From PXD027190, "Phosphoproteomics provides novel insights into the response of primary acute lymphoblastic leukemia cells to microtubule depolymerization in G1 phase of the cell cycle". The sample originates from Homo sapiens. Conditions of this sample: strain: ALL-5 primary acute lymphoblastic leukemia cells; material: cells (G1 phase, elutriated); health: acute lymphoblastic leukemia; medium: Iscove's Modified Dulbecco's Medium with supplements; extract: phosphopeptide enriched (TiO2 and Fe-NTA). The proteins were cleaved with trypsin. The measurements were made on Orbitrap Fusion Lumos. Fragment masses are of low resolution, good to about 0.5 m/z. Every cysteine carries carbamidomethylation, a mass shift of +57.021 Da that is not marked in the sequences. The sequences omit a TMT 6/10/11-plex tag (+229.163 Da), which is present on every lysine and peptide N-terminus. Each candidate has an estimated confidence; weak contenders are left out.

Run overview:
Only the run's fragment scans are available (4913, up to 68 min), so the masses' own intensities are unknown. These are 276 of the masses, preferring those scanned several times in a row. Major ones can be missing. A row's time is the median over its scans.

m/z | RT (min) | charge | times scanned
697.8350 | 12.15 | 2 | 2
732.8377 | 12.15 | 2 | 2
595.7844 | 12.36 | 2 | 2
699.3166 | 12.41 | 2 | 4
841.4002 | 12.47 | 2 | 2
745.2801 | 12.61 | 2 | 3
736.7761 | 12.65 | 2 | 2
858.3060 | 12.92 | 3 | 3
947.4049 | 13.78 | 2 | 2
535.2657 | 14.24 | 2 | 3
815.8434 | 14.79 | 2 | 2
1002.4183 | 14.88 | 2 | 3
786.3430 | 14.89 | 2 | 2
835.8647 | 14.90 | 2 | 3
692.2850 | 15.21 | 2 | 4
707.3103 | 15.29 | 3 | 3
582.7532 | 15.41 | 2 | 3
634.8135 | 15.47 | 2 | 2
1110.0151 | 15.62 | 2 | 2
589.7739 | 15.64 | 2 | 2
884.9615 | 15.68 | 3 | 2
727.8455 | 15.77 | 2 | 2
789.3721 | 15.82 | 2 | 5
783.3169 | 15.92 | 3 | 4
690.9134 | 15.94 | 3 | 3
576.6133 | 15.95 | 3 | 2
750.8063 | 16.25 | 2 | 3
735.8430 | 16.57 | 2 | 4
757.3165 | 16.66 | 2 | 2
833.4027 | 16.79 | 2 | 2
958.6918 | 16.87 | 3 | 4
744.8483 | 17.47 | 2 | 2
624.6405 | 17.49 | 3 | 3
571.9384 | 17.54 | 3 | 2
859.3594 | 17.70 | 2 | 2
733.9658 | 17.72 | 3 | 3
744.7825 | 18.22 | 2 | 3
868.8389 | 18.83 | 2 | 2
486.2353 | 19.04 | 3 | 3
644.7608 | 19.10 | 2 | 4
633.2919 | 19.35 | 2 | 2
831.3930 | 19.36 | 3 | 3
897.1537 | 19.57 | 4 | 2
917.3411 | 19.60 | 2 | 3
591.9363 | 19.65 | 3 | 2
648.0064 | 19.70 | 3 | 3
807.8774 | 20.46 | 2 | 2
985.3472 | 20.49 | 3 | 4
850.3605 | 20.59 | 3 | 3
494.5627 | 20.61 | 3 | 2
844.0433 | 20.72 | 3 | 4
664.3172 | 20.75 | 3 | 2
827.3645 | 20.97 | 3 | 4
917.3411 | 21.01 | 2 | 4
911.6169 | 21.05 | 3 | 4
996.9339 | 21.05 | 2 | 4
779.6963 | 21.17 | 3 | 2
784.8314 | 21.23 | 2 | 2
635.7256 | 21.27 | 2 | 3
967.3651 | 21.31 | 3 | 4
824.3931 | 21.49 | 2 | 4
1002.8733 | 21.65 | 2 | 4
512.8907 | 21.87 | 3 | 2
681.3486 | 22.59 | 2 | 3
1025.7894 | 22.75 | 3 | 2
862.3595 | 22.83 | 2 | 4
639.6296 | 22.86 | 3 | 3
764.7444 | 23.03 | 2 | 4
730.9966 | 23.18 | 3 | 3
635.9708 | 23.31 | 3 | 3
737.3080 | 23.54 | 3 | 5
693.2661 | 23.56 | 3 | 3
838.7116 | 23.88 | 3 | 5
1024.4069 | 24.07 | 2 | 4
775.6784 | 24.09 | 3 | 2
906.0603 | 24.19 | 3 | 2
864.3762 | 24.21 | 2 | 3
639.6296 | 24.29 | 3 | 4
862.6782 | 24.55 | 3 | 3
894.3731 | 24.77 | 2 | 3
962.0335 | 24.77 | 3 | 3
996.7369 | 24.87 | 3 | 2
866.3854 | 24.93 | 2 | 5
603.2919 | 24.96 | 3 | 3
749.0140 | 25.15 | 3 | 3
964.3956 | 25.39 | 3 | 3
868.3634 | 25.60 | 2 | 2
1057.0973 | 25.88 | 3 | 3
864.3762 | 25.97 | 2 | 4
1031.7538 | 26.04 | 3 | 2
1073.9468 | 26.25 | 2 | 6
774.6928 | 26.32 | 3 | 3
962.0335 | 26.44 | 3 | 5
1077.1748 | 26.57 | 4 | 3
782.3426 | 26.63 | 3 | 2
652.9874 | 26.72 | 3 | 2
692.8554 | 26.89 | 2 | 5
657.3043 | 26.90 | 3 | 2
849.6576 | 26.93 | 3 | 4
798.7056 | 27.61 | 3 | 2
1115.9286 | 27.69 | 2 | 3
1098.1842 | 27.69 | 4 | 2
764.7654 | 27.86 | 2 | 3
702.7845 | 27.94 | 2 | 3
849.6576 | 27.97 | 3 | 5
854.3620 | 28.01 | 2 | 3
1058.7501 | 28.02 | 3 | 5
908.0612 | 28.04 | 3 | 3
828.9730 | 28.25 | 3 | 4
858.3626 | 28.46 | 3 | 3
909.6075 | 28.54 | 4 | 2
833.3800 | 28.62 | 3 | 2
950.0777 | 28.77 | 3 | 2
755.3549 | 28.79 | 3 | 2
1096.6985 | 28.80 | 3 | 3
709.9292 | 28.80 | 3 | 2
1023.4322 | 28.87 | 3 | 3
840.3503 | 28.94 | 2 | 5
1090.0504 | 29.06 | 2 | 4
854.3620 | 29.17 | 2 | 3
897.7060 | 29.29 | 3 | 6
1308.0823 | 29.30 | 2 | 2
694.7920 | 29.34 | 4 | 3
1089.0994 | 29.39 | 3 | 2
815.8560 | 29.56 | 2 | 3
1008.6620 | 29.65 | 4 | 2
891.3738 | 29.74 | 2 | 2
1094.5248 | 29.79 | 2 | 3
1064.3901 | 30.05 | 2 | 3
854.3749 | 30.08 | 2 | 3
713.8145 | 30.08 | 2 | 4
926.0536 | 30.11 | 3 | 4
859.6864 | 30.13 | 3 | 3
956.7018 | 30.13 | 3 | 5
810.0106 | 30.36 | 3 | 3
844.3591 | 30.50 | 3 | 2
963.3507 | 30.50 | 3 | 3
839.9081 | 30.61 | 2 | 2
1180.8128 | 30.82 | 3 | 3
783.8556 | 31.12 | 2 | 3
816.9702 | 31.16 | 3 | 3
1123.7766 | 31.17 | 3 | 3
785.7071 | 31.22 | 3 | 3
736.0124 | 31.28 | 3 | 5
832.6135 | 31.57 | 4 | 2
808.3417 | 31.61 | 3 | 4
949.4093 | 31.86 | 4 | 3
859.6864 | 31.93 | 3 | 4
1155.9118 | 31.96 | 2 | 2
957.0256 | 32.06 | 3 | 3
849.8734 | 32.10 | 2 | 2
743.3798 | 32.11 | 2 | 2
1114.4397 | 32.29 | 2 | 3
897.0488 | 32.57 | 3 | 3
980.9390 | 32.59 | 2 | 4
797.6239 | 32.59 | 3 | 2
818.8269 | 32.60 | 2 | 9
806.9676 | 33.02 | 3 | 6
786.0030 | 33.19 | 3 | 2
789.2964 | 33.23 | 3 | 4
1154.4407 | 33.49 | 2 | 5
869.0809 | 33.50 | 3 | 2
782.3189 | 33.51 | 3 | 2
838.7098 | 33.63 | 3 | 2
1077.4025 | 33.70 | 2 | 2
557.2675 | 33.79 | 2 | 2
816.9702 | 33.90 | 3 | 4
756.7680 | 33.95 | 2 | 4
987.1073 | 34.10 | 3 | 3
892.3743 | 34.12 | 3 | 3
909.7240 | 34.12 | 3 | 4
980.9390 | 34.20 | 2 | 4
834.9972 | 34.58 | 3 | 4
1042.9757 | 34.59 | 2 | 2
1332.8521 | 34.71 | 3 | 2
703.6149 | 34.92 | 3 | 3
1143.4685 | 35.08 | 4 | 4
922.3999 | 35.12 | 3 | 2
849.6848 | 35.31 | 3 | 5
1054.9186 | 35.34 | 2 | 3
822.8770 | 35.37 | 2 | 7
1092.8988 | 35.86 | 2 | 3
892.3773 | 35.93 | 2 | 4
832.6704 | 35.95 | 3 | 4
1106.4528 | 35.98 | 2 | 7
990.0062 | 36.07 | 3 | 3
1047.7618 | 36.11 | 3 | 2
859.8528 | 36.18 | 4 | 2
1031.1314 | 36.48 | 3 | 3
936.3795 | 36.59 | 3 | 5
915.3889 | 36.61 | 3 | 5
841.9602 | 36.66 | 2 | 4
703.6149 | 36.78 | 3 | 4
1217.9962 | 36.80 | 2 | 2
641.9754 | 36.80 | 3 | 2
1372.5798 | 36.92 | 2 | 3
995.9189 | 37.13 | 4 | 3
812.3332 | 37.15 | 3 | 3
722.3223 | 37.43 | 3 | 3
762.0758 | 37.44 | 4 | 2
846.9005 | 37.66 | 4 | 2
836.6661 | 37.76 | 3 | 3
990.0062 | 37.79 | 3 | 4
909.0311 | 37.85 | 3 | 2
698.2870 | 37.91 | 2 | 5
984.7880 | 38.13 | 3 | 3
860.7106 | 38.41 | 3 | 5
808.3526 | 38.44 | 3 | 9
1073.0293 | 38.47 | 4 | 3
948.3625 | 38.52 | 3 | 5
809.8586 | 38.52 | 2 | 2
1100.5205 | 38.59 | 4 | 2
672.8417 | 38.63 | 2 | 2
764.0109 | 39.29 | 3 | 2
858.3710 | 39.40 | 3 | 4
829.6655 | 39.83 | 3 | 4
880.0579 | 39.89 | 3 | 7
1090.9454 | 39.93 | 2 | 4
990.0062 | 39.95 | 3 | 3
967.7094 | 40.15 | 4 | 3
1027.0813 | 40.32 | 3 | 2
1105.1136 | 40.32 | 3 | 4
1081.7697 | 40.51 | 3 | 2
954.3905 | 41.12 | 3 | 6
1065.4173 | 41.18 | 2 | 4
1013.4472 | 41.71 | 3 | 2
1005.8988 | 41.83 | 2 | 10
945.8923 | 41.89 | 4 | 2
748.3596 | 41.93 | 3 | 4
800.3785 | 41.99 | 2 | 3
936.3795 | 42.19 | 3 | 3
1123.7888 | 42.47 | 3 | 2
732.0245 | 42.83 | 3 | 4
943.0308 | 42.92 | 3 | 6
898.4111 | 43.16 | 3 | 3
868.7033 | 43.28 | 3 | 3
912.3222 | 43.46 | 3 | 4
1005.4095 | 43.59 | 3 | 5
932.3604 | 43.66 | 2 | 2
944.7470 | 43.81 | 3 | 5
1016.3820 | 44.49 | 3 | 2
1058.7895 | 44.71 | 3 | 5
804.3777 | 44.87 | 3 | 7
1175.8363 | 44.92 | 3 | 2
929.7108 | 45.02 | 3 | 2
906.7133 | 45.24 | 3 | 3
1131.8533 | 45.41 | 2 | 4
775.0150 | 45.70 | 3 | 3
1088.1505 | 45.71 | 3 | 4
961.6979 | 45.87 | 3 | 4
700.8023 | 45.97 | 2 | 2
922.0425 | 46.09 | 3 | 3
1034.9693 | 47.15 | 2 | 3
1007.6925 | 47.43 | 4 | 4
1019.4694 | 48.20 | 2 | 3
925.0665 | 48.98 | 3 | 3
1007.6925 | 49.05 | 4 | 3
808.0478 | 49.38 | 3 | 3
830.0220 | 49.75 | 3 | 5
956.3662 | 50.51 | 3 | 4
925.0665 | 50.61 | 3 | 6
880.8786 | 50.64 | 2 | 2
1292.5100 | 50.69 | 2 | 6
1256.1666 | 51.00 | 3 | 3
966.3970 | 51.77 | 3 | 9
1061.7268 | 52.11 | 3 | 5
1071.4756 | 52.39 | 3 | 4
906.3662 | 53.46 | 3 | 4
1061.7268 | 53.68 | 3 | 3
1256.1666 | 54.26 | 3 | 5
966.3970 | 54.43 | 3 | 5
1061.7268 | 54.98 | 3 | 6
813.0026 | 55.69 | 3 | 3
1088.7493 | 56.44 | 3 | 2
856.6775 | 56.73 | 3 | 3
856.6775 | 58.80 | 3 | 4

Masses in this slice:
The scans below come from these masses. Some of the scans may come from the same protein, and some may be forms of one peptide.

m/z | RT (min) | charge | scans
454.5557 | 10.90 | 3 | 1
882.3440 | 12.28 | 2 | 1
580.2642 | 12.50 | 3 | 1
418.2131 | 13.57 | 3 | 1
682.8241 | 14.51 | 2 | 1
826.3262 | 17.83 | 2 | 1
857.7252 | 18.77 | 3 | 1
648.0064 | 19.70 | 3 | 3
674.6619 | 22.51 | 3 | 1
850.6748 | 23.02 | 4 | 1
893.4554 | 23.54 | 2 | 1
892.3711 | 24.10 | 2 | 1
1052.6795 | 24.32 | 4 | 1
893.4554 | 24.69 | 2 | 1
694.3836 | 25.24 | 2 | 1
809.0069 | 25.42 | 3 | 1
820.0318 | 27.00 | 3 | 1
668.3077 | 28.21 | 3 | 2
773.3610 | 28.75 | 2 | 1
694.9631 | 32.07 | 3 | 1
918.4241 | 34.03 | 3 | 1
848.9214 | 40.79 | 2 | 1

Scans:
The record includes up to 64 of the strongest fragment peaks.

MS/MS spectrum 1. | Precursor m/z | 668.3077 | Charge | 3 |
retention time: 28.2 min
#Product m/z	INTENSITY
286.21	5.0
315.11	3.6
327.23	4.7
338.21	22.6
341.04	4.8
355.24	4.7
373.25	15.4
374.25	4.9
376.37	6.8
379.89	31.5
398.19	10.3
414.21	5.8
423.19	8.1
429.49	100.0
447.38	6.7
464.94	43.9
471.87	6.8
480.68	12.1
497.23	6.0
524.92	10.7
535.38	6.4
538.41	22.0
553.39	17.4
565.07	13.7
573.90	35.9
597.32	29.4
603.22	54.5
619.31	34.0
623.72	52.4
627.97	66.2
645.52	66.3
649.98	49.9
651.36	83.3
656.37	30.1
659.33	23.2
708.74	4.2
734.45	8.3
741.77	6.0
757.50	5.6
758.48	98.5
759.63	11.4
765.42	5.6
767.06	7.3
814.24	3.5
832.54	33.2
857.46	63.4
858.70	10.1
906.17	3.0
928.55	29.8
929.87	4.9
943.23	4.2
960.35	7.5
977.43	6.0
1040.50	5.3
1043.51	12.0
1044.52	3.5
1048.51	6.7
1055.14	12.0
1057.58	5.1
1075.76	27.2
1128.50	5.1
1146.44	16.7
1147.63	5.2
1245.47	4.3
Ranking:
#1 NDSVIVADQT(ph)PT(ph)PTR	probable
Marked peaks: 355.24 [y(3)-H2O]; 373.25 [y(3)]; 374.25 [y(3) M+1]; 379.89 [b(5) 2+]; 429.49 [b(6) 2+]; 464.94 [b(7) 2+]; 471.87 [y(7)-H2O 2+]; 480.68 [y(7) 2+]; 524.92 [y(9)-H3PO4 2+]; 538.41 [y(8) 2+]; 553.39 [y(5)-H3PO4]; 573.90 [y(9) 2+]; 623.72 [y(10) 2+]; 627.97 [b(10)-H3PO4 2+]; 645.52 [b(4)]; 651.36 [y(5)]; 734.45 [y(6)-H3PO4]; 758.48 [b(5)]; 759.63 [b(5) M+1]; 767.06 [b(12)-H3PO4 2+]; 814.24 [y(6)-H2O]; 832.54 [y(6)]; 857.46 [b(6)]; 928.55 [b(7)]; 960.35 [y(7)]; 977.43 [y(8)-H3PO4]; 1043.51 [b(8)]; 1044.52 [b(8) M+1]; 1048.51 [y(9)-H3PO4]; 1128.50 [y(9)-H2O]; 1146.44 [y(9)]; 1245.47 [y(10)]

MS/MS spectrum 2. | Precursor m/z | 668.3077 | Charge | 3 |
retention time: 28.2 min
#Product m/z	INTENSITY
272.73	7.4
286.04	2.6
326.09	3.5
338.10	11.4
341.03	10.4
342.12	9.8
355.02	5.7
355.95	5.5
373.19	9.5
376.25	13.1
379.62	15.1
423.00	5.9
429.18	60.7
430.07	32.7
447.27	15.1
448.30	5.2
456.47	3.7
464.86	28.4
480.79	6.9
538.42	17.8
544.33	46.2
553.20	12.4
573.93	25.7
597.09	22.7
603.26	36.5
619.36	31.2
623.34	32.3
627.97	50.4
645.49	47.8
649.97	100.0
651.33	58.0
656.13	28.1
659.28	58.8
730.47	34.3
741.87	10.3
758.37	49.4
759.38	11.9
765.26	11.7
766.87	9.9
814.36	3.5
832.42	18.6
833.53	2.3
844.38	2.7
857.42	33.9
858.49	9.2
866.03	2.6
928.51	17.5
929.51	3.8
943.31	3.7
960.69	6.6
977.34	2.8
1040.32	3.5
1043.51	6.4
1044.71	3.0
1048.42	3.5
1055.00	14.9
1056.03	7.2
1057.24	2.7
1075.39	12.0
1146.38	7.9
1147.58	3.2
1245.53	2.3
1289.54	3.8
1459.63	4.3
Same precursor as scan 1 and at about the same time. Recurring here: that scan's y(5), y(6), y(7) 2+, y(8) 2+, y(9), y(9) 2+, y(10) and y(10) 2+.
Ranking:
#1 NDSVIVADQT(ph)PT(ph)PTR	secure
Marked peaks: 326.09 [y(5) 2+]; 373.19 [y(3)]; 464.86 [b(7) 2+]; 480.79 [y(7) 2+]; 538.42 [y(8) 2+]; 553.20 [y(5)-H3PO4]; 573.93 [y(9) 2+]; 623.34 [y(10) 2+]; 627.97 [b(10)-H3PO4 2+]; 645.49 [b(4)]; 651.33 [y(5)]; 758.37 [b(5)]; 759.38 [b(5) M+1]; 766.87 [b(12)-H3PO4 2+]; 814.36 [y(6)-H2O]; 832.42 [y(6)]; 833.53 [y(6) M+1]; 857.42 [b(6)]; 858.49 [b(6) M+1]; 866.03 [b(14)-H3PO4 2+]; 928.51 [b(7)]; 929.51 [b(7) M+1]; 943.31 [y(7)-NH3]; 977.34 [y(8)-H3PO4]; 1043.51 [b(8)]; 1044.71 [b(8) M+1]; 1048.42 [y(9)-H3PO4]; 1075.39 [y(8)]; 1146.38 [y(9)]; 1245.53 [y(10)]

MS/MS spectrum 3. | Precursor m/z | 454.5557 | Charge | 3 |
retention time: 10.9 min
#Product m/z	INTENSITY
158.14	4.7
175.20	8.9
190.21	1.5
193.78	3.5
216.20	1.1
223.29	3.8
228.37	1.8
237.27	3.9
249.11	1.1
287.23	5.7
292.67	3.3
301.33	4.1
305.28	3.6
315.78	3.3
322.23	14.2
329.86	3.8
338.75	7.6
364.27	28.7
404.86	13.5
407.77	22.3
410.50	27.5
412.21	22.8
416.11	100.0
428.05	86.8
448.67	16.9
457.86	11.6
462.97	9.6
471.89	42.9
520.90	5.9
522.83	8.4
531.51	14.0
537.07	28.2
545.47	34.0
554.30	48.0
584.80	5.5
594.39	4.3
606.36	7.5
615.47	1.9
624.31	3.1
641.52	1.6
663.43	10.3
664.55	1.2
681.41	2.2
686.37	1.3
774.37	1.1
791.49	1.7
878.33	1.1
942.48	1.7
Ranking:
#1 RSQGS(ph)SQFR	probable
Marked peaks: 158.14 [y(1)-NH3]; 175.20 [y(1)]; 193.78 [b(1) 2+]; 237.27 [b(2) 2+]; 301.33 [b(3) 2+]; 305.28 [y(2)-NH3]; 322.23 [y(2)]; 329.86 [b(4) 2+]; 364.27 [b(5)-H3PO4 2+]; 407.77 [b(6)-H3PO4 2+]; 448.67 [p-H2O 3+]; 471.89 [b(7)-H3PO4 2+]; 520.90 [b(7) 2+]; 537.07 [y(4)]; 545.47 [b(8)-H3PO4 2+]; 594.39 [b(8) 2+]; 606.36 [y(5)-H3PO4]; 663.43 [y(6)-H3PO4]; 664.55 [y(6)-H3PO4 M+1]; 791.49 [y(7)-H3PO4]; 942.48 [b(7)-H3PO4]

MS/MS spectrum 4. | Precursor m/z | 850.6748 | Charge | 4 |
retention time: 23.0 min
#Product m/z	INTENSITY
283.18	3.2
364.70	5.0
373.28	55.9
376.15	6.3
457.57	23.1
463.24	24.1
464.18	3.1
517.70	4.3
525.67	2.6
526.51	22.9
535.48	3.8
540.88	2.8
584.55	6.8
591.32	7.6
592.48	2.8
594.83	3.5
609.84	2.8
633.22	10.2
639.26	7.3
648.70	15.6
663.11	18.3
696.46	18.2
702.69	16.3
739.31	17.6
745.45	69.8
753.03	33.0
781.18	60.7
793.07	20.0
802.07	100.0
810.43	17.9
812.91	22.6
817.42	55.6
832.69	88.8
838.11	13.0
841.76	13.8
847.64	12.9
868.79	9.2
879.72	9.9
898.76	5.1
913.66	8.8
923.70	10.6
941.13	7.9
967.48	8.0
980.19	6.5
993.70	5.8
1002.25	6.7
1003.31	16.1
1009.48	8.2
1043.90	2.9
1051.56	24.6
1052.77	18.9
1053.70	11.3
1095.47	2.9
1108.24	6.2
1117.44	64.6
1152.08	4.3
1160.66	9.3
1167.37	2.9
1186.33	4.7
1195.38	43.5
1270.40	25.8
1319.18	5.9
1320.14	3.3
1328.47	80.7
Ranking:
#1 TEIKEEEDQPSTSATQSS(ph)PAPGQSK	probable
Marked peaks: 373.28 [y(5) 2+]; 376.15 [y(1)]; 457.57 [y(7) 2+]; 463.24 [y(2)]; 464.18 [y(2) M+1]; 535.48 [y(9)-H3PO4 2+]; 540.88 [y(8) 2+]; 584.55 [y(9) 2+]; 591.32 [y(3)]; 592.48 [y(3) M+1]; 594.83 [b(6) 2+]; 745.45 [y(5)]; 781.18 [b(9) 2+]; 913.66 [y(7) or b(4)-NH3]; 923.70 [b(12) 2+]; 967.48 [b(13) 2+]; 1108.24 [b(16)-H2O 2+]; 1117.44 [b(16) 2+]; 1160.66 [b(17) 2+ or a(6)]; 1195.38 [b(18)-H3PO4 2+]; 1319.18 [b(20)-H2O 2+]; 1328.47 [b(20) 2+]

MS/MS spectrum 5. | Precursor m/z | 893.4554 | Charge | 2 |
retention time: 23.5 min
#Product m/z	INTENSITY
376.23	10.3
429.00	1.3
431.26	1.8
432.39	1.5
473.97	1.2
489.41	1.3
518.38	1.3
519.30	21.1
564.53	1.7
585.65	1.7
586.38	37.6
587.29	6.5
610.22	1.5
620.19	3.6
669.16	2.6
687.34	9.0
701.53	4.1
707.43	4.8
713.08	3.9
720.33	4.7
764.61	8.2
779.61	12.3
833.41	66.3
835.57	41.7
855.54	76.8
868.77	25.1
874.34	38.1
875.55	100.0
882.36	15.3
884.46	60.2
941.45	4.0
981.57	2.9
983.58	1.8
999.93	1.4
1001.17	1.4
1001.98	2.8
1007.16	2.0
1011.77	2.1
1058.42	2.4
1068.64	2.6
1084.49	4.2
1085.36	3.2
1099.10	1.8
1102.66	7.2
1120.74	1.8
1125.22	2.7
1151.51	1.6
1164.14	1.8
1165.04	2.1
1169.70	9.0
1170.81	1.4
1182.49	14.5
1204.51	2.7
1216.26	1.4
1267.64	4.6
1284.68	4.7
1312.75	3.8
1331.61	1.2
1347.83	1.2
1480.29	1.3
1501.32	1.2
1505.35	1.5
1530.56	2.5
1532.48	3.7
Ranking:
#1 SSDTSGS(ph)PATPLK	secure
Marked peaks: 376.23 [y(1) or a(2)]; 519.30 [b(3)]; 586.38 [y(3)]; 587.29 [y(3) M+1]; 620.19 [b(4)]; 687.34 [y(4)]; 707.43 [b(5)]; 833.41 [b(7)-H3PO4]; 855.54 [y(6)]; 884.46 [p-H2O 2+]; 981.57 [y(8)-H3PO4]; 1068.64 [y(9)-H3PO4]; 1102.66 [b(10)-H3PO4]; 1169.70 [y(10)-H3PO4]; 1170.81 [y(10)-H3PO4 M+1]; 1182.49 [b(10)-H2O]; 1267.64 [y(10)]; 1284.68 [y(11)-H3PO4]; 1312.75 [b(12)-H3PO4]

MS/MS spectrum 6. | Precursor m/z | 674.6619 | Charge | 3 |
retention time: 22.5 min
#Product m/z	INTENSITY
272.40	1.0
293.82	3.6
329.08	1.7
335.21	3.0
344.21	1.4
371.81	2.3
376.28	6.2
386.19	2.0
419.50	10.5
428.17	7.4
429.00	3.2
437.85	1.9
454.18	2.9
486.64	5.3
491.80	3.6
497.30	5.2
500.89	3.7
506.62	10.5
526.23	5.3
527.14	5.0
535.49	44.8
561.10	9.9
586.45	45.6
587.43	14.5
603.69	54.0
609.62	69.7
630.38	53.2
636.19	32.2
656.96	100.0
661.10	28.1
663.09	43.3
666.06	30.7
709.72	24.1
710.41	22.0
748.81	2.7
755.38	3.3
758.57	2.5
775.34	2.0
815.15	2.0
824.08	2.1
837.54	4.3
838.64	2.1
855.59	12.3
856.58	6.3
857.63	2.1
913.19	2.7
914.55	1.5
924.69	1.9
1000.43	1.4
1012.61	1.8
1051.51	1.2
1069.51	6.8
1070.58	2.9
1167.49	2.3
Ranking:
#1 RS(ph)SDTSGS(ph)PATPLK	uncertain
#2 RSS(ph)DTSGS(ph)PATPLK	outside chance
#3 RS(ph)SDTS(ph)GSPATPLK	outside chance
Marked peaks, assuming the first: 293.82 [y(3) 2+]; 376.28 [y(1)]; 419.50 [y(6)-H2O 2+ or b(5)-H2O 2+]; 500.89 [b(7) 2+]; 535.49 [b(8)-H3PO4 2+]; 586.45 [y(3)]; 587.43 [y(3) M+1]; 709.72 [b(11)-H2O 2+]; 755.38 [b(4)]; 824.08 [b(13) 2+]; 837.54 [y(6)-H2O]; 855.59 [y(6)]; 924.69 [y(7)-H3PO4]; 1000.43 [b(7)]; 1069.51 [b(8)-H3PO4]; 1070.58 [b(8)-H3PO4 M+1]; 1167.49 [b(8)]

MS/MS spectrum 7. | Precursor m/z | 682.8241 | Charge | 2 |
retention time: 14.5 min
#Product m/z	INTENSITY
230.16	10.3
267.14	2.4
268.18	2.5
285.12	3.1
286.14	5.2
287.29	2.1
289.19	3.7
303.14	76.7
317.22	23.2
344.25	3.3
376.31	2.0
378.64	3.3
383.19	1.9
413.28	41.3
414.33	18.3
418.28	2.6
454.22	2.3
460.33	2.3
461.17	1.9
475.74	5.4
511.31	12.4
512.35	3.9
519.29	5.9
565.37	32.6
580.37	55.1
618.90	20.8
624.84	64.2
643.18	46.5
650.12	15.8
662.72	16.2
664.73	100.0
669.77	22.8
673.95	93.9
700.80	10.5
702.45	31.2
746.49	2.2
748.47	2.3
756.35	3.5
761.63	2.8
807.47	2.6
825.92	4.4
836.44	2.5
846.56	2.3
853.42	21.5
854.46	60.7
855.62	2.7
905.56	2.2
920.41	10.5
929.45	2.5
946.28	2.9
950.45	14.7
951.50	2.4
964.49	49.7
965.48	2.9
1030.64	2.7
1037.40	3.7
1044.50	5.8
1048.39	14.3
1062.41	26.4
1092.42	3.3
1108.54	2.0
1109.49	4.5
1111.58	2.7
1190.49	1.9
Ranking:
#1 SPPS(ph)PATDQR	secure
Marked peaks: 285.12 [y(2)-H2O]; 286.14 [y(2)-NH3]; 289.19 [a(1)]; 303.14 [y(2)]; 317.22 [b(1)]; 344.25 [y(6) 2+]; 418.28 [y(3)]; 475.74 [y(9)-H3PO4 2+]; 511.31 [b(3)]; 512.35 [b(3) M+1]; 519.29 [y(4)]; 580.37 [b(4)-H3PO4]; 650.12 [a(4)]; 673.95 [p-H2O 2+]; 748.47 [b(6)-H3PO4]; 756.35 [y(7)-H3PO4]; 836.44 [y(7)-H2O]; 846.56 [b(6)]; 853.42 [y(8)-H3PO4]; 854.46 [y(7)]; 855.62 [y(7) M+1]; 929.45 [b(7)-H2O]; 950.45 [y(9)-H3PO4]; 964.49 [b(8)-H3PO4]; 965.48 [b(8)-H3PO4 M+1]; 1044.50 [b(8)-H2O]; 1048.39 [y(9)]; 1062.41 [b(8)]; 1092.42 [b(9)-H3PO4]; 1190.49 [b(9)]

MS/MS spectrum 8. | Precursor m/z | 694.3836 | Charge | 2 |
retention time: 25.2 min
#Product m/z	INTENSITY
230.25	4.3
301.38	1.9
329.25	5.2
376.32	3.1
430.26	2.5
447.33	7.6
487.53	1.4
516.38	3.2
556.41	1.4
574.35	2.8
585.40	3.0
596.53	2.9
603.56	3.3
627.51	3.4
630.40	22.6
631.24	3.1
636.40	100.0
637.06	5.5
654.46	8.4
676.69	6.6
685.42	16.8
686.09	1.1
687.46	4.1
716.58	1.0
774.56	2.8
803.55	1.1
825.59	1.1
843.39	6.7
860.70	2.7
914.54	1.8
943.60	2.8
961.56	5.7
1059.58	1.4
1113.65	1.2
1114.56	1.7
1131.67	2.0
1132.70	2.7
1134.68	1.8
Ranking:
#1 VTGSLSS(ph)AK	probable
Marked peaks: 329.25 [b(1)]; 376.32 [y(1)]; 447.33 [y(2)]; 516.38 [y(3)-H3PO4]; 574.35 [b(4)]; 685.42 [p-H2O 2+]; 687.46 [b(5)]; 716.58 [y(5)-H3PO4]; 774.56 [b(6)]; 803.55 [y(6)-H3PO4]; 843.39 [b(7)-H3PO4]; 914.54 [b(8)-H3PO4]; 961.56 [y(8)-H3PO4]

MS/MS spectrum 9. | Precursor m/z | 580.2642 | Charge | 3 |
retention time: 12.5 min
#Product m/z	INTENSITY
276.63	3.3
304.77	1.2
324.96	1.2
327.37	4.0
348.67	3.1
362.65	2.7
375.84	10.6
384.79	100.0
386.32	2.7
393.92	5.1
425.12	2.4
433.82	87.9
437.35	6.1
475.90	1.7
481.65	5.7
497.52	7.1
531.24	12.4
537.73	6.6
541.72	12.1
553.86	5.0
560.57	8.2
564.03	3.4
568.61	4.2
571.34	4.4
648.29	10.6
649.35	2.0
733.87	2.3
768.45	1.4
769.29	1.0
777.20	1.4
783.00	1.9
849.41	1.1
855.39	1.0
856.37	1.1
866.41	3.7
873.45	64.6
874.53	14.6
Ranking:
#1 RPS(ph)TDPQPCSER	probable
Marked peaks: 327.37 [b(4)-H3PO4 2+]; 384.79 [b(5)-H3PO4 2+]; 386.32 [b(1)]; 437.35 [y(7) 2+]; 497.52 [b(7)-H3PO4 2+]; 648.29 [y(5)]; 649.35 [y(5) M+1]; 733.87 [b(11)-H3PO4 2+]; 768.45 [b(5)-H3PO4]; 866.41 [b(5)]; 873.45 [y(7)]; 874.53 [y(7) M+1]

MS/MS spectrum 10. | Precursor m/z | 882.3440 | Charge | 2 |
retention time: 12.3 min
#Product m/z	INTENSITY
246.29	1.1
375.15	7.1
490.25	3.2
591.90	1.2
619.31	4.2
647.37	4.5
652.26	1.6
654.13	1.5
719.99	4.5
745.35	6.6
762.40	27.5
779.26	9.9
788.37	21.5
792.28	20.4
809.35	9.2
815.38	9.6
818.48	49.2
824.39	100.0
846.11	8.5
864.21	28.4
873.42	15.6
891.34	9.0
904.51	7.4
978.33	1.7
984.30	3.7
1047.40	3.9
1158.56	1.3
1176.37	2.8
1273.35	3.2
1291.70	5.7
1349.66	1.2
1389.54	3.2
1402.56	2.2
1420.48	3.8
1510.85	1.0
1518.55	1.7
Ranking:
#1 SGSGEDESS(ph)EDEAR	probable
#2 SGSGEDES(ph)SEDEAR	outside chance
Marked peaks, assuming the first: 246.29 [y(2)]; 375.15 [y(3)]; 490.25 [y(4)]; 619.31 [y(5)]; 647.37 [b(5)]; 745.35 [b(6)-NH3]; 762.40 [b(6)]; 891.34 [b(7)]; 904.51 [y(8)-H3PO4]; 984.30 [y(8)-H2O]; 1047.40 [b(9)-H3PO4]; 1176.37 [b(10)-H3PO4]; 1291.70 [b(11)-H3PO4]; 1349.66 [y(13)-H3PO4]; 1389.54 [b(11)]; 1420.48 [b(12)-H3PO4]; 1518.55 [b(12)]

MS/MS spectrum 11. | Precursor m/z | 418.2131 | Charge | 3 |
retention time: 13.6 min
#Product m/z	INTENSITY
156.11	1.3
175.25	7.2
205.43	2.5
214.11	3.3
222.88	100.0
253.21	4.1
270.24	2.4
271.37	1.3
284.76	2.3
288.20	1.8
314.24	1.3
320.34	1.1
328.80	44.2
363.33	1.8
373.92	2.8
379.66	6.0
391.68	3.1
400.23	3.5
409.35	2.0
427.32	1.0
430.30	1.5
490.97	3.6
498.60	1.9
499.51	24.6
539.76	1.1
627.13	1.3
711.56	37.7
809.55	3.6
Ranking:
#1 AES(ph)PDLRR	secure
Marked peaks: 175.25 [y(1)]; 222.88 [y(3) 2+]; 328.80 [y(5) 2+]; 490.97 [b(7)-H3PO4 2+]; 499.51 [b(3)-H3PO4]; 711.56 [b(5)-H3PO4]; 809.55 [b(5)]

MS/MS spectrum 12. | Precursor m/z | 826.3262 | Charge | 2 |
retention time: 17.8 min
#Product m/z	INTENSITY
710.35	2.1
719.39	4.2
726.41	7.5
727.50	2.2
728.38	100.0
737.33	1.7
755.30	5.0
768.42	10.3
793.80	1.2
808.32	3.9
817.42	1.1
Ranking:
#1 TS(ph)QS(ph)EEEEAPR	uncertain
#2 T(ph)SQS(ph)EEEEAPR	outside chance
#3 T(ph)S(ph)QSEEEEAPR	outside chance
Marked peaks, assuming the first: -

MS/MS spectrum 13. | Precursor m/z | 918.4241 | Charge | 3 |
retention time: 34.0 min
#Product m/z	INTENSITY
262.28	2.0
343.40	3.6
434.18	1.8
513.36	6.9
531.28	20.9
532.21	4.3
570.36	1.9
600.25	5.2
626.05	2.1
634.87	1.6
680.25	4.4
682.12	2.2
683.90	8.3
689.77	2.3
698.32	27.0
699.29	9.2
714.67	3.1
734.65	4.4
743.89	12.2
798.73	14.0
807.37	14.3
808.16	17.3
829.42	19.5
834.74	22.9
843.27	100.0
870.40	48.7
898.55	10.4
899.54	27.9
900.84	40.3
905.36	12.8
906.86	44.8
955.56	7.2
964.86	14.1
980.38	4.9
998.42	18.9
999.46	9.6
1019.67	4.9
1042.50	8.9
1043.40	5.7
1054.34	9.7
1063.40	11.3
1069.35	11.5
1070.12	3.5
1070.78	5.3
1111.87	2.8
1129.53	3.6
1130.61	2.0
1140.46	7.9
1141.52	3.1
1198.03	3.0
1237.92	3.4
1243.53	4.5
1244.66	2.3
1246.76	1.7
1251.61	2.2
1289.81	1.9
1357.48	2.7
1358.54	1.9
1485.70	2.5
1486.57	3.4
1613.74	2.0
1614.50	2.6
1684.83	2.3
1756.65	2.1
Ranking:
#1 LGLGLDDESNNQQAAATQS(ph)PGDSR	secure
Marked peaks: 262.28 [y(2)]; 343.40 [b(1)]; 434.18 [y(4)]; 531.28 [y(5)]; 532.21 [y(5) M+1]; 570.36 [b(4)]; 600.25 [y(6)-H3PO4]; 680.25 [y(6)-H2O]; 689.77 [y(13)-H2O 2+]; 698.32 [y(6)]; 699.29 [y(6) M+1]; 798.73 [b(13)-H2O 2+ or b(6)]; 807.37 [b(13) 2+ or y(16)-H3PO4 2+]; 829.42 [y(8)-H3PO4]; 843.27 [b(14) 2+]; 955.56 [b(17)-H2O 2+]; 964.86 [b(17) 2+]; 980.38 [y(9)-H2O]; 998.42 [y(9)]; 999.46 [y(9) M+1]; 1019.67 [b(18)-H2O 2+]; 1042.50 [b(8) or y(11)-H3PO4]; 1063.40 [b(19)-H3PO4 2+]; 1069.35 [y(10)]; 1129.53 [b(9)]; 1130.61 [b(9) M+1]; 1140.46 [y(11)]; 1141.52 [y(11) M+1]; 1243.53 [b(10)]; 1244.66 [b(10) M+1]; 1251.61 [y(12)-NH3]; 1485.70 [b(12)]; 1684.83 [b(14)]

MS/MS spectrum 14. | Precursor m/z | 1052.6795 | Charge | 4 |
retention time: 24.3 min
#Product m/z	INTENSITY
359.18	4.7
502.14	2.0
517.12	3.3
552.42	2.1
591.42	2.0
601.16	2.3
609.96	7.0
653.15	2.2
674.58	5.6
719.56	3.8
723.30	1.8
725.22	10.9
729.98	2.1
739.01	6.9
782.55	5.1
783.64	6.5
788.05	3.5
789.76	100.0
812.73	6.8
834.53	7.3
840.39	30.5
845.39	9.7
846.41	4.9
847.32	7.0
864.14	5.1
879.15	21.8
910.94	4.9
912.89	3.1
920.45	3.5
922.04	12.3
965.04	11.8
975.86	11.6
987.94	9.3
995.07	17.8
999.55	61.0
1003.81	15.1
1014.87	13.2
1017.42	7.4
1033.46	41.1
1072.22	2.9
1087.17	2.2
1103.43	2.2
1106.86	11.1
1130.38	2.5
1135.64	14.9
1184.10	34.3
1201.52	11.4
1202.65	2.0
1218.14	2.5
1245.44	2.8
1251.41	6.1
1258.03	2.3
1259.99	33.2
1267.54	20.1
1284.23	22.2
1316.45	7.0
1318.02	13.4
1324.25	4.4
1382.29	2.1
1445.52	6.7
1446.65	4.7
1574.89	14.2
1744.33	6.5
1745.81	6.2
Ranking:
#1 NSCQDS(ph)EADEETS(ph)PGFDEQEDGSSSQTANKPSR	probable
#2 NSCQDS(ph)EADEET(ph)SPGFDEQEDGSSSQTANKPSR	outside chance
Marked peaks, assuming the first: 502.14 [y(7) 2+]; 591.42 [b(3)]; 653.15 [y(10) 2+]; 719.56 [b(4)]; 725.22 [y(12) 2+]; 782.55 [y(13) 2+]; 789.76 [y(20) 3+]; 834.53 [b(5)]; 845.39 [y(21) 3+]; 847.32 [y(14) 2+]; 879.15 [y(22) 3+]; 922.04 [y(23) 3+ or b(13) 2+]; 965.04 [y(24) 3+]; 975.86 [y(16) 2+]; 1033.46 [y(17) 2+]; 1106.86 [y(18) 2+]; 1201.52 [b(8)]; 1202.65 [b(8) M+1]; 1218.14 [y(21)-H3PO4 2+]; 1259.99 [y(31) 3+]; 1267.54 [y(21) 2+]; 1316.45 [b(9)]; 1318.02 [y(22) 2+]; 1382.29 [y(23) 2+]; 1445.52 [b(10)]; 1574.89 [b(11)]

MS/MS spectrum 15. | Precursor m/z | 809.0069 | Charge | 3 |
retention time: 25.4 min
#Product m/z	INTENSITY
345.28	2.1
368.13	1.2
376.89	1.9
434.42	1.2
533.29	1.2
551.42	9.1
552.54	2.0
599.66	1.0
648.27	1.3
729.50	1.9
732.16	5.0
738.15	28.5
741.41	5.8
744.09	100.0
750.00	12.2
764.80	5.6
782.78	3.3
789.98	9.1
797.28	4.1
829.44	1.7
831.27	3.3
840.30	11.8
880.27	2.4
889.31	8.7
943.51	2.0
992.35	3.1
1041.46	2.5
Ranking:
#1 DHS(ph)PTPSVFNS(ph)DEERYR	outside chance
#2 DHS(ph)PT(ph)PSVFNSDEERYR	outside chance
#3 DHS(ph)PTPSVFNSDEERY(ph)R	outside chance
#4 DHSPT(ph)PSVFNS(ph)DEERYR	outside chance
Marked peaks, assuming the first: 345.28 [b(1)]; 551.42 [b(3)-H3PO4]; 552.54 [b(3)-H3PO4 M+1]; 648.27 [b(4)-H3PO4]; 789.98 [y(12) 2+]; 831.27 [y(13)-H2O 2+]; 840.30 [y(13) 2+]; 889.31 [y(14) 2+]; 992.35 [y(16)-H3PO4 2+]

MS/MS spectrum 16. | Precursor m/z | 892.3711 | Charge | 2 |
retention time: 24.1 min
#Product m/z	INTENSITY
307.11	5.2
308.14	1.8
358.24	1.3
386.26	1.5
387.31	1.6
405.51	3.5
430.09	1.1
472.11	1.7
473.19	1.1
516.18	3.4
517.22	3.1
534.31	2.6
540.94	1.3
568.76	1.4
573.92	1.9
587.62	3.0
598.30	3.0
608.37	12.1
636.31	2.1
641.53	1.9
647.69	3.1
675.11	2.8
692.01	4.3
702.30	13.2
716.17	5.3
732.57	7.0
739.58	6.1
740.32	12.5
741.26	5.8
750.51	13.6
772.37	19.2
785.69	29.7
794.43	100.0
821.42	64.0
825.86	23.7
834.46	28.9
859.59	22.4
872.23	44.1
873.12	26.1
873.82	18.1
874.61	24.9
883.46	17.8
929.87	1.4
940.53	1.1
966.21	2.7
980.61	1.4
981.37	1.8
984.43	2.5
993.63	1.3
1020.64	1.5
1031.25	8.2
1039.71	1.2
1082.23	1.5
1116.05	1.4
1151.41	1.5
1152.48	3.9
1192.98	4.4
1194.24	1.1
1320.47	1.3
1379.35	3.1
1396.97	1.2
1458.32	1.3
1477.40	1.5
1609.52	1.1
Ranking:
#1 GVSNDTS(ph)S(ph)LETER	favoured
#2 GVSNDT(ph)SS(ph)LETER	outside chance
#3 GVSNDT(ph)S(ph)SLETER	outside chance
Marked peaks, assuming the first: 516.18 [y(4)-H2O]; 534.31 [y(4)]; 702.30 [b(5)]; 716.17 [y(6)-H3PO4]; 740.32 [y(12)-H2O 2+]; 872.23 [b(7)-H3PO4]; 873.12 [b(7)-H3PO4 M+1]; 984.43 [y(8)-H3PO4]; 1152.48 [b(9)-H3PO4]; 1379.35 [b(10)]

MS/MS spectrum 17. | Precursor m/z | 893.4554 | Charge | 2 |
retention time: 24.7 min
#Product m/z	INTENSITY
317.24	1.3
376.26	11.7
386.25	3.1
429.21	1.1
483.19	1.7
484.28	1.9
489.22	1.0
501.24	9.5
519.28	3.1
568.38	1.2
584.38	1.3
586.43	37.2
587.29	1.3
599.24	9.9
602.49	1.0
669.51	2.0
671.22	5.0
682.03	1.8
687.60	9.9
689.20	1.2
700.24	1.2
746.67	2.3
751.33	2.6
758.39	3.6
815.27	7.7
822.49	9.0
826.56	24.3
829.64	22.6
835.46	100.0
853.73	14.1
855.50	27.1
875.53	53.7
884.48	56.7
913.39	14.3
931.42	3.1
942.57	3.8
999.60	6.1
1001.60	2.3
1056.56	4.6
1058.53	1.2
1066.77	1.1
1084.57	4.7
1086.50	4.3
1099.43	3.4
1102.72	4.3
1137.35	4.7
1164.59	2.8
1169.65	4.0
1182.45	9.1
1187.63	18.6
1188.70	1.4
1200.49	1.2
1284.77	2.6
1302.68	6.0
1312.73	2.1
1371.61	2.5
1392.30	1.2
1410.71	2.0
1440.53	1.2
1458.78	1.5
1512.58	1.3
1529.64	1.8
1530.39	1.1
The same precursor as scan 5. A modification may sit on another residue here, which would move the fragments between the two sites. The peaks in common include that scan's y(3), y(4) and y(6).
Ranking:
#1 SS(ph)DTSGSPATPLK	probable
Marked peaks: 376.26 [y(1)]; 386.25 [b(2)-H3PO4]; 501.24 [b(3)-H3PO4]; 586.43 [y(3)]; 587.29 [y(3) M+1]; 599.24 [b(3)]; 669.51 [y(4)-H2O]; 687.60 [y(4)]; 700.24 [b(4)]; 758.39 [y(5)]; 855.50 [y(6)]; 884.48 [p-H2O 2+]; 913.39 [b(7)-H2O]; 931.42 [b(7)]; 942.57 [y(7)]; 999.60 [y(8)]; 1001.60 [b(9)-H3PO4]; 1086.50 [y(9)]; 1099.43 [b(9)]; 1169.65 [y(10)-H2O]; 1182.45 [b(10)-H2O]; 1187.63 [y(10)]; 1188.70 [y(10) M+1]; 1200.49 [b(10)]; 1284.77 [y(11)-H2O]; 1302.68 [y(11)]; 1312.73 [b(12)-H3PO4]; 1371.61 [y(12)-H3PO4]

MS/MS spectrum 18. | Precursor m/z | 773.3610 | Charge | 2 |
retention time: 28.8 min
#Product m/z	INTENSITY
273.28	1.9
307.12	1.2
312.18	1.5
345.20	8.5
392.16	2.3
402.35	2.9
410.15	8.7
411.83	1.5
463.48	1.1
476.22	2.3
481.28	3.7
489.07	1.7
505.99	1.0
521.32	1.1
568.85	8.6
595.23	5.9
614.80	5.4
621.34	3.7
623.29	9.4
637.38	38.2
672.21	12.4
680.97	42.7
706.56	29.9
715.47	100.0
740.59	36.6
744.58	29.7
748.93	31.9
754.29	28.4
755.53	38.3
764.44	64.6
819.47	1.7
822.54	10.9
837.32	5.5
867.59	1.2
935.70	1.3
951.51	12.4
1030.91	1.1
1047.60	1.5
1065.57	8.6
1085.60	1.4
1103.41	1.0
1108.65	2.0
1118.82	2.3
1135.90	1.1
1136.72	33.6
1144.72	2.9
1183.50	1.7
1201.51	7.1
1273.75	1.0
Ranking:
#1 DGPPLLENAHS(ph)S	favoured
#2 DGPPLLENAHSS(ph)	outside chance
Marked peaks, assuming the first: 312.18 [y(3)-H3PO4]; 345.20 [b(1)]; 392.16 [y(3)-H2O]; 402.35 [b(2)]; 410.15 [y(3)]; 595.23 [y(5)]; 637.38 [b(10) 2+]; 672.21 [b(11)-H3PO4 2+]; 764.44 [p-H2O 2+]; 822.54 [b(6)]; 837.32 [y(7)]; 951.51 [b(7)]; 1065.57 [b(8)]; 1118.82 [b(9)-H2O]; 1136.72 [b(9)]; 1144.72 [y(10)]; 1201.51 [y(11)]

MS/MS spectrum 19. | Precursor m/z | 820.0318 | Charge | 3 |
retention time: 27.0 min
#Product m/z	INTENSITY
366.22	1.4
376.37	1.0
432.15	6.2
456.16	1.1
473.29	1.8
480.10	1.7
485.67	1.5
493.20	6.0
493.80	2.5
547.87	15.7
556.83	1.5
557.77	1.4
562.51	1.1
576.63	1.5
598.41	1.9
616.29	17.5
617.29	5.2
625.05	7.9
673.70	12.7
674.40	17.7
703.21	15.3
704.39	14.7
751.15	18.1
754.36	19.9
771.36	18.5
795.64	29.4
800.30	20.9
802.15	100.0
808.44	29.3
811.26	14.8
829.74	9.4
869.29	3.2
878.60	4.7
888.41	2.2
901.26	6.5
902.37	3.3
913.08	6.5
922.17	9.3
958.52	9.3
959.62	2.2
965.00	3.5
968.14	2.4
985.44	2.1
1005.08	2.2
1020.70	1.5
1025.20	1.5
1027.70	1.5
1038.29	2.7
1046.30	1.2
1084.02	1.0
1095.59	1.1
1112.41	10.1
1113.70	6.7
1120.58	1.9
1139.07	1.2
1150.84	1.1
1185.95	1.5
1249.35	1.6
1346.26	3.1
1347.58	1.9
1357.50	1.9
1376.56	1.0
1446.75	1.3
Ranking:
#1 GWGQQDGPGPPS(ph)PGQSPSPCR	secure
Marked peaks: 432.15 [y(3)]; 493.20 [y(9) 2+]; 616.29 [y(5)]; 617.29 [y(5) M+1]; 673.70 [y(12) 2+]; 703.21 [y(6)]; 751.15 [y(14) 2+]; 829.74 [b(15)-H3PO4 2+]; 869.29 [b(15)-H2O 2+]; 878.60 [b(15) 2+]; 888.41 [y(8)]; 913.08 [b(16)-H2O 2+]; 922.17 [b(16) 2+]; 958.52 [b(7)]; 959.62 [b(7) M+1]; 985.44 [y(9)]; 1005.08 [b(18)-H2O 2+]; 1038.29 [b(8)-NH3]; 1112.41 [b(9)]

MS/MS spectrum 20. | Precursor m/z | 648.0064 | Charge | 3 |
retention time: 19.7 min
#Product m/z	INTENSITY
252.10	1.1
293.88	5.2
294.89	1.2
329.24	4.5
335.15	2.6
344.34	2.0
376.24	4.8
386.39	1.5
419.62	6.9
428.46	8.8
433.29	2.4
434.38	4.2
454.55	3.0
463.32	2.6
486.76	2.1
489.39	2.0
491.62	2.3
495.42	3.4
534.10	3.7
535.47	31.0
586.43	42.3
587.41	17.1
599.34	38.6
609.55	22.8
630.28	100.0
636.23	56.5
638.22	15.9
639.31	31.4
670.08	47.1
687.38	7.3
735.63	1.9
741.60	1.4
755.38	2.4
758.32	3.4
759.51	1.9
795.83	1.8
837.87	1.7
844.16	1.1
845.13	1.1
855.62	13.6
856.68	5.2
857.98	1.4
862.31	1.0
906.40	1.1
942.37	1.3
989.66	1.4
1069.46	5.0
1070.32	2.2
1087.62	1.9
Ranking:
#1 RS(ph)SDTSGSPATPLK	uncertain
#2 RSS(ph)DTSGSPATPLK	uncertain
#3 RSSDTSGS(ph)PATPLK	outside chance
Marked peaks, assuming the first: 293.88 [y(3) 2+]; 329.24 [b(4)-H3PO4 2+]; 344.34 [y(4) 2+]; 376.24 [y(1)]; 428.46 [y(6) 2+]; 489.39 [y(2)]; 495.42 [b(8)-H3PO4 2+]; 586.43 [y(3)]; 587.41 [y(3) M+1]; 630.28 [b(11)-H3PO4 2+]; 670.08 [b(11)-H2O 2+]; 687.38 [y(4)]; 755.38 [b(4)]; 855.62 [y(6)]; 856.68 [y(6) M+1]

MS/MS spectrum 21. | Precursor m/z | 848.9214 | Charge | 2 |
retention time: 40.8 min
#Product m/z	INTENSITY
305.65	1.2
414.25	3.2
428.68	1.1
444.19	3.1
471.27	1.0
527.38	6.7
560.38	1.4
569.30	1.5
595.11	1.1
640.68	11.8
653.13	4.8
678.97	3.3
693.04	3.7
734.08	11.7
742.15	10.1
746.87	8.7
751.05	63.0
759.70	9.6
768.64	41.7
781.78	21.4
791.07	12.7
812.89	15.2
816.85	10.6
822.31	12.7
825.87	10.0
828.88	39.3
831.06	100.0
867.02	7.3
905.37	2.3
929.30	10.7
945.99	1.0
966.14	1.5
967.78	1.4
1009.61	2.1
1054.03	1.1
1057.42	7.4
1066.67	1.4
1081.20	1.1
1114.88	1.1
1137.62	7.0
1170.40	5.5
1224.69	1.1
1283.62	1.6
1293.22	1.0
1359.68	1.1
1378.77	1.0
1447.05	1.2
Ranking:
#1 ALLLQGPSQSSS(ph)EA	uncertain
#2 ALLLQGPSQSS(ph)SEA	uncertain
#3 ALLLQGPSQS(ph)SSEA	outside chance
Marked peaks, assuming the first: 414.25 [b(2)]; 527.38 [b(3)]; 640.68 [b(4)]; 768.64 [b(5)]; 825.87 [b(6)]; 831.06 [y(9)-H3PO4]; 905.37 [b(7)-NH3]; 929.30 [y(9)]; 1009.61 [b(8)]; 1057.42 [y(10)]; 1137.62 [b(9)]; 1170.40 [y(11)]; 1224.69 [b(10)]

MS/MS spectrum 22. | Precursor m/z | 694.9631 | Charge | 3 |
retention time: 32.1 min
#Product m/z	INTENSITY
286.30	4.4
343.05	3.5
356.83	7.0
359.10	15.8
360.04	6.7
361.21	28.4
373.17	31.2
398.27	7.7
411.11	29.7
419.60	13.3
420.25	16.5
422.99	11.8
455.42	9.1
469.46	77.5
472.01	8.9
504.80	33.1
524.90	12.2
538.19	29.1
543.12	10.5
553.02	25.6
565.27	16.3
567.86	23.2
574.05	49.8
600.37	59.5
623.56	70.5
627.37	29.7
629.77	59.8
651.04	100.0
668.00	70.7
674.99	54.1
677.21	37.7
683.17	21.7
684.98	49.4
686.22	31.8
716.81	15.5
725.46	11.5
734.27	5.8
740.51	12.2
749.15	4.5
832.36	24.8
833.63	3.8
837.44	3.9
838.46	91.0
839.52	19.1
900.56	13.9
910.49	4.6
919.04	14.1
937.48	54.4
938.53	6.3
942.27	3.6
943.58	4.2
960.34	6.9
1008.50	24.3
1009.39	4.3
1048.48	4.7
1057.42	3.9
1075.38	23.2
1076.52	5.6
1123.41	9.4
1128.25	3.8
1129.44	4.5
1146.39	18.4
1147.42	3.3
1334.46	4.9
Against scan 1, this peptide measures about 79.97 Da heavier. The peaks in common include that scan's y(3), y(6), y(7), y(8) 2+, y(9), y(9) 2+ and y(10) 2+. Shifted by that mass, divided by the ion's charge: that scan's b(5) to 838.46, b(6) to 937.48, b(6) 2+ to 469.46, b(7) to 1008.50, b(7) 2+ to 504.80.
Ranking:
#1 NDS(ph)VIVADQT(ph)PT(ph)PTR	probable
Marked peaks: 373.17 [y(3)]; 469.46 [b(6) 2+]; 504.80 [b(7) 2+]; 524.90 [y(9)-H3PO4 2+]; 538.19 [y(8) 2+]; 574.05 [y(9) 2+]; 623.56 [y(10) 2+]; 627.37 [b(4)-H3PO4]; 668.00 [b(10)-H3PO4 2+]; 716.81 [b(10) 2+ or b(11)-H3PO4 2+]; 734.27 [y(6)-H3PO4]; 740.51 [b(5)-H3PO4]; 832.36 [y(6)]; 838.46 [b(5)]; 910.49 [b(7)-H3PO4]; 937.48 [b(6)]; 938.53 [b(6) M+1]; 942.27 [y(7)-H2O]; 960.34 [y(7)]; 1008.50 [b(7)]; 1009.39 [b(7) M+1]; 1048.48 [y(9)-H3PO4]; 1057.42 [y(8)-H2O]; 1075.38 [y(8)]; 1076.52 [y(8) M+1]; 1123.41 [b(8)]; 1129.44 [y(9)-NH3]; 1146.39 [y(9)]

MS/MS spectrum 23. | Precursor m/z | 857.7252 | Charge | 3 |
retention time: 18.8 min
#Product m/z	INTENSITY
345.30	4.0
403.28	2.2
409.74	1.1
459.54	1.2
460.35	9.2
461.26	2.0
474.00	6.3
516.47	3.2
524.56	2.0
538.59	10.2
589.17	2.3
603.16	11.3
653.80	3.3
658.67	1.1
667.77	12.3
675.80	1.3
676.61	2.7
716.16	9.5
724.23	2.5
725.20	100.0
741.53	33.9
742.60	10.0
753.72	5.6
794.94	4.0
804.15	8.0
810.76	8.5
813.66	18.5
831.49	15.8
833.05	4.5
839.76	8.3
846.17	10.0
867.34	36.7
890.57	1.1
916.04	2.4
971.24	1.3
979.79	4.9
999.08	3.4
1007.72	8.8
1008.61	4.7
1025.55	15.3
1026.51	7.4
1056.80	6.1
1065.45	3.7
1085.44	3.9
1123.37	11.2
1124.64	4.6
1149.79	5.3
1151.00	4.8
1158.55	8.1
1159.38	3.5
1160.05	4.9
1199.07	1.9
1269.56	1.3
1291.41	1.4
Ranking:
#1 DDKEEEEDGTGS(ph)PQLNNR	probable
Marked peaks: 345.30 [b(1)]; 403.28 [y(3)]; 460.35 [b(2)]; 461.26 [b(2) M+1]; 474.00 [b(4) 2+]; 516.47 [y(4)]; 538.59 [b(5) 2+]; 603.16 [b(6) 2+]; 667.77 [b(7) 2+]; 716.16 [b(8)-H2O 2+]; 725.20 [b(8) 2+]; 741.53 [y(6)]; 742.60 [y(6) M+1]; 753.72 [b(9) 2+]; 794.94 [b(10)-H2O 2+]; 804.15 [b(10) 2+]; 813.66 [y(14) 2+]; 867.34 [b(12)-H3PO4 2+ or y(8)-H3PO4]; 979.79 [b(14)-H3PO4 2+]; 1007.72 [y(16)-H3PO4 2+]; 1025.55 [y(10)-H3PO4]; 1026.51 [y(10)-H3PO4 M+1]; 1056.80 [y(16) 2+]; 1123.37 [y(10)]; 1269.56 [y(12)-H3PO4]

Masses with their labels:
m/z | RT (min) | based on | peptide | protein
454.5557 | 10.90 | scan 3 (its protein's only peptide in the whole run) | RSQGS(ph)SQFR | PPP2R5A (rests on one peptide)
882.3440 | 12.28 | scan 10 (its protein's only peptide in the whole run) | SGSGEDESS(ph)EDEAR (site uncertain) | PAF1 (rests on one peptide)
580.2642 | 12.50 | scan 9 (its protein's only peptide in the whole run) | RPS(ph)TDPQPCSER | NKD2 (rests on one peptide)
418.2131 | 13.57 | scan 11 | AES(ph)PDLRR | FIP1L1
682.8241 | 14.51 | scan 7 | SPPS(ph)PATDQR | CARMIL2
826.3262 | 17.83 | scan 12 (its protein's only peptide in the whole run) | TS(ph)QS(ph)EEEEAPR (only a guess) | MICAL3, if the peptide is right (rests on one peptide)
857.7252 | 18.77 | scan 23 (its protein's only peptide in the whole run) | DDKEEEEDGTGS(ph)PQLNNR | ARRB1 (rests on one peptide)
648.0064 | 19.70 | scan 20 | RS(ph)SDTSGSPATPLK (site uncertain) | APBB1IP
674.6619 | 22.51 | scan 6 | RS(ph)SDTSGS(ph)PATPLK (site uncertain) | APBB1IP
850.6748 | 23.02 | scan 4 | TEIKEEEDQPSTSATQSS(ph)PAPGQSK | EP300
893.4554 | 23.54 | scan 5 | SSDTSGS(ph)PATPLK | APBB1IP
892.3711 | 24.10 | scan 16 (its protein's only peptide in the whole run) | GVSNDTS(ph)S(ph)LETER (site uncertain) | EHMT2 (rests on one peptide)
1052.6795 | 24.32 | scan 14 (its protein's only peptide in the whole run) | NSCQDS(ph)EADEETS(ph)PGFDEQEDGSSSQTANKPSR (site uncertain) | PARG (rests on one peptide)
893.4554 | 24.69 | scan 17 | SS(ph)DTSGSPATPLK | APBB1IP
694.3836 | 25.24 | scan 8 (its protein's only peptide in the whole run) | VTGSLSS(ph)AK | FEN1 (rests on one peptide)
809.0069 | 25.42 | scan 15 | DHS(ph)PTPSVFNS(ph)DEERYR (site uncertain) | FIP1L1
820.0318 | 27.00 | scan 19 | GWGQQDGPGPPS(ph)PGQSPSPCR | CARMIL2
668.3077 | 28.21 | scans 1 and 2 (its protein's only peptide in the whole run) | NDSVIVADQT(ph)PT(ph)PTR | ATF2 (rests on one peptide)
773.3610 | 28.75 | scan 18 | DGPPLLENAHS(ph)S (site uncertain) | SOS1
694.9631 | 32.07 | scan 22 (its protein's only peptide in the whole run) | NDS(ph)VIVADQT(ph)PT(ph)PTR | ATF2 (rests on one peptide)
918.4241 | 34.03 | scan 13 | LGLGLDDESNNQQAAATQS(ph)PGDSR | EP300
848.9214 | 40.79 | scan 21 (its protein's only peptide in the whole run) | ALLLQGPSQSSS(ph)EA (site uncertain) | RGS19 (rests on one peptide)

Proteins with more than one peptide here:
- Scans 4 and 13: 2 peptides of Histone acetyltransferase p300 (EP300, Q09472). These scans cover residues 1021-1045 and 1708-1731 of its 2414 residues.
- Scans 5, 6, 17 and 20: 2 peptides of Amyloid beta A4 precursor protein-binding family B member 1-interacting protein (APBB1IP, Q7Z5R6). These scans cover residues 524-537 of its 666 residues.
- Scans 7 and 19: 2 peptides of Capping protein, Arp2/3 and myosin-I linker protein 2 (CARMIL2, Q6F5E8). These scans cover residues 1304-1324 and 1420-1429 of its 1435 residues.
- Scans 11 and 15: 2 peptides of Pre-mRNA 3'-end-processing factor FIP1 (FIP1L1, Q6UN15). These scans cover residues 302-309 and 490-506 of its 594 residues.